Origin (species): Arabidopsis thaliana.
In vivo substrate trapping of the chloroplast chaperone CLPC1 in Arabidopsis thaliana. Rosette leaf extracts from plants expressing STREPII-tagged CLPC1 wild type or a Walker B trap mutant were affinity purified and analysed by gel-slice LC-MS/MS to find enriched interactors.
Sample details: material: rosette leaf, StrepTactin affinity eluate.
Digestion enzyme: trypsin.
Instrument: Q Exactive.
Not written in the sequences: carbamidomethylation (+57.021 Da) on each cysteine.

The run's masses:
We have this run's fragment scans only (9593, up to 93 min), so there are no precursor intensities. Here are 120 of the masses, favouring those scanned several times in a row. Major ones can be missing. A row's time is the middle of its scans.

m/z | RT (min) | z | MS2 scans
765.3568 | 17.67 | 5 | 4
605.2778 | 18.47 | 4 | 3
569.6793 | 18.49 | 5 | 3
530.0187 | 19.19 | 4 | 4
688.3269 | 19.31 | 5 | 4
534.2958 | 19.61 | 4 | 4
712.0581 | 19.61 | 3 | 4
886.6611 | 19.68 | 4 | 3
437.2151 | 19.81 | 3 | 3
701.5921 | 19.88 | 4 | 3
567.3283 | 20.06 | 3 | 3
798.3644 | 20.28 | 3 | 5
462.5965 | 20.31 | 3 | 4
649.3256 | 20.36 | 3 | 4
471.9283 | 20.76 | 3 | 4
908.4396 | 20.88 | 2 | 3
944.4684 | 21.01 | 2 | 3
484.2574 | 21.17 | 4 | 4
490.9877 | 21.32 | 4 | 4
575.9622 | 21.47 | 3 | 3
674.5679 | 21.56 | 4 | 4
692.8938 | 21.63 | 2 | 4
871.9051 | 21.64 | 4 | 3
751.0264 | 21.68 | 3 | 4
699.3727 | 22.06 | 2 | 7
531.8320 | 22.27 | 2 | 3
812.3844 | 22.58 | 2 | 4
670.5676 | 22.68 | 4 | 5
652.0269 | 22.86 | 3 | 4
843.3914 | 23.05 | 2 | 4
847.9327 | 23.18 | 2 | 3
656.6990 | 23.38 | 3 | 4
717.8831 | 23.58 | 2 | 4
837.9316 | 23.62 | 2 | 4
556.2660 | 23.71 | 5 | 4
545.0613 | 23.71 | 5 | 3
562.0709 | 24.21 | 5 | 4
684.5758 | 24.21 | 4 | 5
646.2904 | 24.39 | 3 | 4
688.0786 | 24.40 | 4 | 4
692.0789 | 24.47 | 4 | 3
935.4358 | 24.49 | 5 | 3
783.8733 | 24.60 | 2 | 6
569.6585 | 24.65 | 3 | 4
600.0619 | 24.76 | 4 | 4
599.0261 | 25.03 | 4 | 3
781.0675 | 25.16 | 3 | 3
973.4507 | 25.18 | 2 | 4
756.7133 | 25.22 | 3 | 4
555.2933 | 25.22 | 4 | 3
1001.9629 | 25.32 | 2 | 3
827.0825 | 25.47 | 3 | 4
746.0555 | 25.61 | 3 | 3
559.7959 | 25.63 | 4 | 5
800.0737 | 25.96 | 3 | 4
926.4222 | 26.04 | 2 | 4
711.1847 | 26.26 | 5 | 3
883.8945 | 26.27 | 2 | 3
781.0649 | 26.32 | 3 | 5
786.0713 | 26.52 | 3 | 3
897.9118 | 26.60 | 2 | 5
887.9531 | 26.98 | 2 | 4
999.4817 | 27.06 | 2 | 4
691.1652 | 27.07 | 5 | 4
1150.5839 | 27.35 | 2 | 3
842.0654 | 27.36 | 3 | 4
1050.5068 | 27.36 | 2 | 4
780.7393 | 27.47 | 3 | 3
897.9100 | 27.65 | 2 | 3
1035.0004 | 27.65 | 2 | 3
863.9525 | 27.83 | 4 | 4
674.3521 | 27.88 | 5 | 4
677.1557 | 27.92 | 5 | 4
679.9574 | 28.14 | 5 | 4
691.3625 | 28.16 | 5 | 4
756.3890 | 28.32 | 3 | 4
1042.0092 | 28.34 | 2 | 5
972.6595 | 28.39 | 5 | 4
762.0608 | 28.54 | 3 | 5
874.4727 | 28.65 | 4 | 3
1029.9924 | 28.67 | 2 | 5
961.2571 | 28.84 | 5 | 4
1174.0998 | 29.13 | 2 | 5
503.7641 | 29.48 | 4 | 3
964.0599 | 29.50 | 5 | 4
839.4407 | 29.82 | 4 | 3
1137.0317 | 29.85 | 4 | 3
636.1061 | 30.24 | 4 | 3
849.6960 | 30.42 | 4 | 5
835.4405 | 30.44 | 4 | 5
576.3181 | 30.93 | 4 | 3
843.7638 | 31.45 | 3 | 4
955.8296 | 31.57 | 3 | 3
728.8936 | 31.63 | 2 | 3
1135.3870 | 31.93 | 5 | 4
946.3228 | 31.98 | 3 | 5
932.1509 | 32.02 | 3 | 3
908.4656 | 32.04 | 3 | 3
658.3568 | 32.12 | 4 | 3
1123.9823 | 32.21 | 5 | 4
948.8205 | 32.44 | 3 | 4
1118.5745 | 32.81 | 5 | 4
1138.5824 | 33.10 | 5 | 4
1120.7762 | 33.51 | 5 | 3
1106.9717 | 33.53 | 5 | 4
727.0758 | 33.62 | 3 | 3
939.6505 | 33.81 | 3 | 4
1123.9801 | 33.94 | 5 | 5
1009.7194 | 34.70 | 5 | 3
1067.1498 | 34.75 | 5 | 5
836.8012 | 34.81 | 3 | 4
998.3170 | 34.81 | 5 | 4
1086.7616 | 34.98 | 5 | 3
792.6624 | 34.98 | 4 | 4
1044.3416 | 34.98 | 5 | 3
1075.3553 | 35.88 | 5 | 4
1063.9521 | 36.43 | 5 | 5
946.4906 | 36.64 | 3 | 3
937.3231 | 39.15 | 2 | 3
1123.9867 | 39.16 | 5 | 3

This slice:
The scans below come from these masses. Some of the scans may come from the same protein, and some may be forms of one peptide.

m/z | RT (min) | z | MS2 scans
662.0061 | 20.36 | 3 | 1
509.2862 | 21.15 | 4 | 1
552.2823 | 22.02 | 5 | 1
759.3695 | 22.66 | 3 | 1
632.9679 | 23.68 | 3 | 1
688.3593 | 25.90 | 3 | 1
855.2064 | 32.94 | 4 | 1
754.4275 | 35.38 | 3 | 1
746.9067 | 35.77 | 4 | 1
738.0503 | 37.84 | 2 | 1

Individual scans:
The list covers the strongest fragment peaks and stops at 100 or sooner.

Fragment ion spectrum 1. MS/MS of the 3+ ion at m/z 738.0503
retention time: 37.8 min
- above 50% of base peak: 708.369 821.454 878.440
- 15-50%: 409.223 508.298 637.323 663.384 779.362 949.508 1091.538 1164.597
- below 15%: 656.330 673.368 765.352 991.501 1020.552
Annotation:
409.223 → y_3
508.298 → y_4
637.323 → y_5
708.369 → y_6
821.454 → y_7
949.508 → y_8
1020.552 → y_9
1164.597 → y_11
673.368 → b_7
656.330 → b_7-NH3
Best match: GIFAGNIFDLGSAQLAEVFSR (90%)
Source protein: Damage-control phosphatase At2g17340 (At2g17340, Q949P3)

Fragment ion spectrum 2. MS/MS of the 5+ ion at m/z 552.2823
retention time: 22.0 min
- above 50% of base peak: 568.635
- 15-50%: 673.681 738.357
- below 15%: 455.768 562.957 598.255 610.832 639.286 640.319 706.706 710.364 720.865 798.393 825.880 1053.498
Annotation:
455.768 → y_8²⁺
568.635 → y_15³⁺
673.681 → y_18³⁺
706.706 → y_19³⁺
639.286 → b_5
738.357 → b_6
1053.498 → b_9
825.880 → b_14²⁺
710.364 → a_6
598.255 → int(PRDDN)
Best match: DGRFYVVTDPRDDNPVNPRPGTLR isolated at M+1 (55%); else other (45%)
Source protein: Probable pectate lyase 1 (At1g04680, Q940Q1), if the peptide is right

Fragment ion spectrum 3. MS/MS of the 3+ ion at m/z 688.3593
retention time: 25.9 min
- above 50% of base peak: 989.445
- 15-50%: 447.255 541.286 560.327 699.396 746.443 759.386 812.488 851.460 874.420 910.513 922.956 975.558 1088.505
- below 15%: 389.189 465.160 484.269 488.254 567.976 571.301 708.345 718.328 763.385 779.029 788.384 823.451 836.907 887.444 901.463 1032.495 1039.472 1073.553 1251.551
Annotation:
484.269 → y_4
541.286 → y_5
759.386 → y_7
874.420 → y_8
989.445 → y_9
1088.505 → y_10
1251.551 → y_11
699.396 → b_7
812.488 → b_8
975.558 → b_9
Best match: KLASLADLYVN[Deamidated]DAFGTAHR (90%)
Source protein: Phosphoglycerate kinase 1, chloroplastic (PGK1, Q9LD57) (or a close relative)

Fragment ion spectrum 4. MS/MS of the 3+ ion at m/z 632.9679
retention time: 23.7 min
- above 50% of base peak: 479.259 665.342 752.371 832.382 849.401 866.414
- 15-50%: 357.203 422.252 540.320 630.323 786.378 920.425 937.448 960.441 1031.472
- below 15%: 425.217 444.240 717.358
Annotation:
479.259 → y_4
665.342 → y_5
752.371 → y_6
866.414 → y_7
937.448 → y_8
444.240 → b_4
630.323 → b_5
717.358 → b_6
832.382 → b_7
960.441 → b_8
1031.472 → b_9
849.401 → y_7-NH3
920.425 → y_8-NH3
Best match: KVESWSDQANSWGFQK (99%)
Source protein: MATH domain-containing protein (AXX17_At3g30800, A0A178VE46)

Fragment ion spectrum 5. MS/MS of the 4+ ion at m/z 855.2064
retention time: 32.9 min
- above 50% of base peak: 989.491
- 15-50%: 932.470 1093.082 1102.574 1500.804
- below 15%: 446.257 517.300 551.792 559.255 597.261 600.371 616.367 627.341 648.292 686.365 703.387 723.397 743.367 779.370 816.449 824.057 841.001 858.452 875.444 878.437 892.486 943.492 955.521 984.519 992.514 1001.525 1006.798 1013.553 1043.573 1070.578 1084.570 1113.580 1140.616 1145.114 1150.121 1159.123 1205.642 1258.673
Annotation:
446.257 → y_4
517.300 → y_5
616.367 → y_6
875.444 → y_9
932.470 → y_10
989.491 → y_11
1102.574 → y_12
551.792 → y_12²⁺
1043.573 → y_32³⁺
648.292 → b_7
1258.673 → b_13
1500.804 → b_15
686.365 → y_7-NH3
1084.570 → y_12-H2O
559.255 → b_6-H2O
743.367 → b_8-H2O
992.514 → b_20-NH3²⁺
1093.082 → b_22-H2O²⁺
1150.121 → b_23-NH3²⁺
Best match: FAAGTEAIANKLAELSEKGVTTIIGGGDSVAAVEK (90%)
Source protein: Phosphoglycerate kinase 1, chloroplastic (PGK1, Q9LD57)

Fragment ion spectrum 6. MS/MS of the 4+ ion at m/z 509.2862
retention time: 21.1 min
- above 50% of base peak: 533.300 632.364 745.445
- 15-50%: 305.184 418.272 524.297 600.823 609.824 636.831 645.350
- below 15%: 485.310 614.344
Annotation:
305.184 → y_3
418.272 → y_4
533.300 → y_5
632.364 → y_6
745.445 → y_7
485.310 → b_5
524.297 → b_10²⁺
609.824 → b_12²⁺
645.350 → b_13²⁺
614.344 → y_6-H2O
600.823 → b_12-H2O²⁺
636.831 → b_13-NH3²⁺
Best match: VKGTVFKTDANGALVDISAK (90%)
Source protein: Small ribosomal subunit protein bS1c (RPS1, Q93VC7)

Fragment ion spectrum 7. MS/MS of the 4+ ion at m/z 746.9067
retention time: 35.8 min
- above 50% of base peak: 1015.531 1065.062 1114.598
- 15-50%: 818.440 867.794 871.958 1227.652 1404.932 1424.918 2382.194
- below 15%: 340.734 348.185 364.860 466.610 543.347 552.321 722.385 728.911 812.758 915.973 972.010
Annotation:
722.385 → y_12²⁺
871.958 → y_15²⁺
972.010 → y_17²⁺
1015.531 → y_18²⁺
1065.062 → y_19²⁺
1114.598 → y_20²⁺
818.440 → y_22³⁺
Best match: AISLFPQVVSLSDAIEDDGKRLENLVR (90%)
Source protein: Damage-control phosphatase At2g17340 (At2g17340, Q949P3)

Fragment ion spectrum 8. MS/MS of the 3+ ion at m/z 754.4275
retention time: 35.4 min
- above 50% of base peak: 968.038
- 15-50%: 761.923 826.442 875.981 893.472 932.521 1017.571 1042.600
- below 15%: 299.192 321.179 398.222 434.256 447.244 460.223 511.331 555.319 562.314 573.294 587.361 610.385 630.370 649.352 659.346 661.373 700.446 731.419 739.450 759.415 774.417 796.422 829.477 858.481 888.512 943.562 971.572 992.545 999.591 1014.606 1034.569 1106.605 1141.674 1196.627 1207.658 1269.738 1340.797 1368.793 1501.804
Annotation:
321.179 → y_3
434.256 → y_4
562.314 → y_5
649.352 → y_6
796.422 → y_7
893.472 → y_8
447.244 → y_8²⁺
992.545 → y_9
1196.627 → y_11
761.923 → y_14²⁺
826.442 → y_15²⁺
875.981 → y_16²⁺
932.521 → y_17²⁺
968.038 → y_18²⁺
1017.571 → y_19²⁺
511.331 → b_6
610.385 → b_7
1269.738 → b_13
1368.793 → b_14
1340.797 → a_14
Best match: GGLVALVEGLRGFVPFSQISSK (99%)
Source protein: Small ribosomal subunit protein bS1c (RPS1, Q93VC7)

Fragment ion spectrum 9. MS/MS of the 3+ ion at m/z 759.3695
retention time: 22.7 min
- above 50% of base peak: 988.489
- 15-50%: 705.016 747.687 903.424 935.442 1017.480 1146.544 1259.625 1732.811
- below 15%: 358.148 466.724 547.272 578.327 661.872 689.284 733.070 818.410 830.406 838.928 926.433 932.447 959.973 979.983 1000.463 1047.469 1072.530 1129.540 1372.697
Annotation:
547.272 → y_5
818.410 → y_7
932.447 → y_8
466.724 → y_8²⁺
1047.469 → y_9
1146.544 → y_10
1259.625 → y_11
1372.697 → y_12
903.424 → y_16²⁺
959.973 → y_17²⁺
988.489 → y_18²⁺
705.016 → y_19³⁺
358.148 → b_3
1017.480 → b_9
979.983 → y_18-NH3²⁺
1000.463 → b_9-NH3
Best match: YHGLGNDFILVDNRDSSEPK (99%)
Source protein: Diaminopimelate epimerase, chloroplastic (DAPF, Q9LFG2)

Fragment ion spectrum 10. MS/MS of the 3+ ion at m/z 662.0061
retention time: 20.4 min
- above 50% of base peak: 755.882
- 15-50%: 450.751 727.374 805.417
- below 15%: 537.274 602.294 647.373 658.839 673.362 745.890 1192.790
Annotation:
450.751 → y_8²⁺
602.294 → y_11²⁺
658.839 → y_12²⁺
727.374 → y_13²⁺
755.882 → y_14²⁺
805.417 → y_15²⁺
Best match: SSSLVGHITSDAGALPCRR (90%)
Source protein: Probable pectate lyase 1 (At1g04680, Q940Q1)

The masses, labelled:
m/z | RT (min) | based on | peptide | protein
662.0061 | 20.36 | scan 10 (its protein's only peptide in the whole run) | SSSLVGHITSDAGALPCRR | At1g04680 (rests on one peptide)
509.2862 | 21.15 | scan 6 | VKGTVFKTDANGALVDISAK | RPS1
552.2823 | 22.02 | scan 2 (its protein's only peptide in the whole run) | DGRFYVVTDPRDDNPVNPRPGTLR isolated at M+1 (uncertain) | At1g04680, if the peptide is right (rests on one peptide)
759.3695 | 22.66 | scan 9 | YHGLGNDFILVDNRDSSEPK | DAPF
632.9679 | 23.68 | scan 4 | KVESWSDQANSWGFQK | MATH domain-containing protein (A0A178VE46)
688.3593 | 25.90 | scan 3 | KLASLADLYVN[Deamidated]DAFGTAHR | PGK1 (or a close relative)
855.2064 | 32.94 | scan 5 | FAAGTEAIANKLAELSEKGVTTIIGGGDSVAAVEK | PGK1
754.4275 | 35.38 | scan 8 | GGLVALVEGLRGFVPFSQISSK | RPS1
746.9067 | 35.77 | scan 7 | AISLFPQVVSLSDAIEDDGKRLENLVR | At2g17340
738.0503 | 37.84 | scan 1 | GIFAGNIFDLGSAQLAEVFSR | At2g17340

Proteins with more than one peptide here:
- Scans 1 and 7: 2 peptides of Damage-control phosphatase At2g17340 (At2g17340, Q949P3). These scans cover residues 131-178 of its 367 residues.
- Scans 3 and 5: 2 peptides of Phosphoglycerate kinase 1, chloroplastic (PGK1, Q9LD57). These scans cover residues 212-230 and 407-441 of its 481 residues. 1 of the peptides could also come from a close relative.
- Scans 6 and 8: 2 peptides of Small ribosomal subunit protein bS1c (RPS1, Q93VC7). These scans cover residues 102-121 and 200-221 of its 416 residues.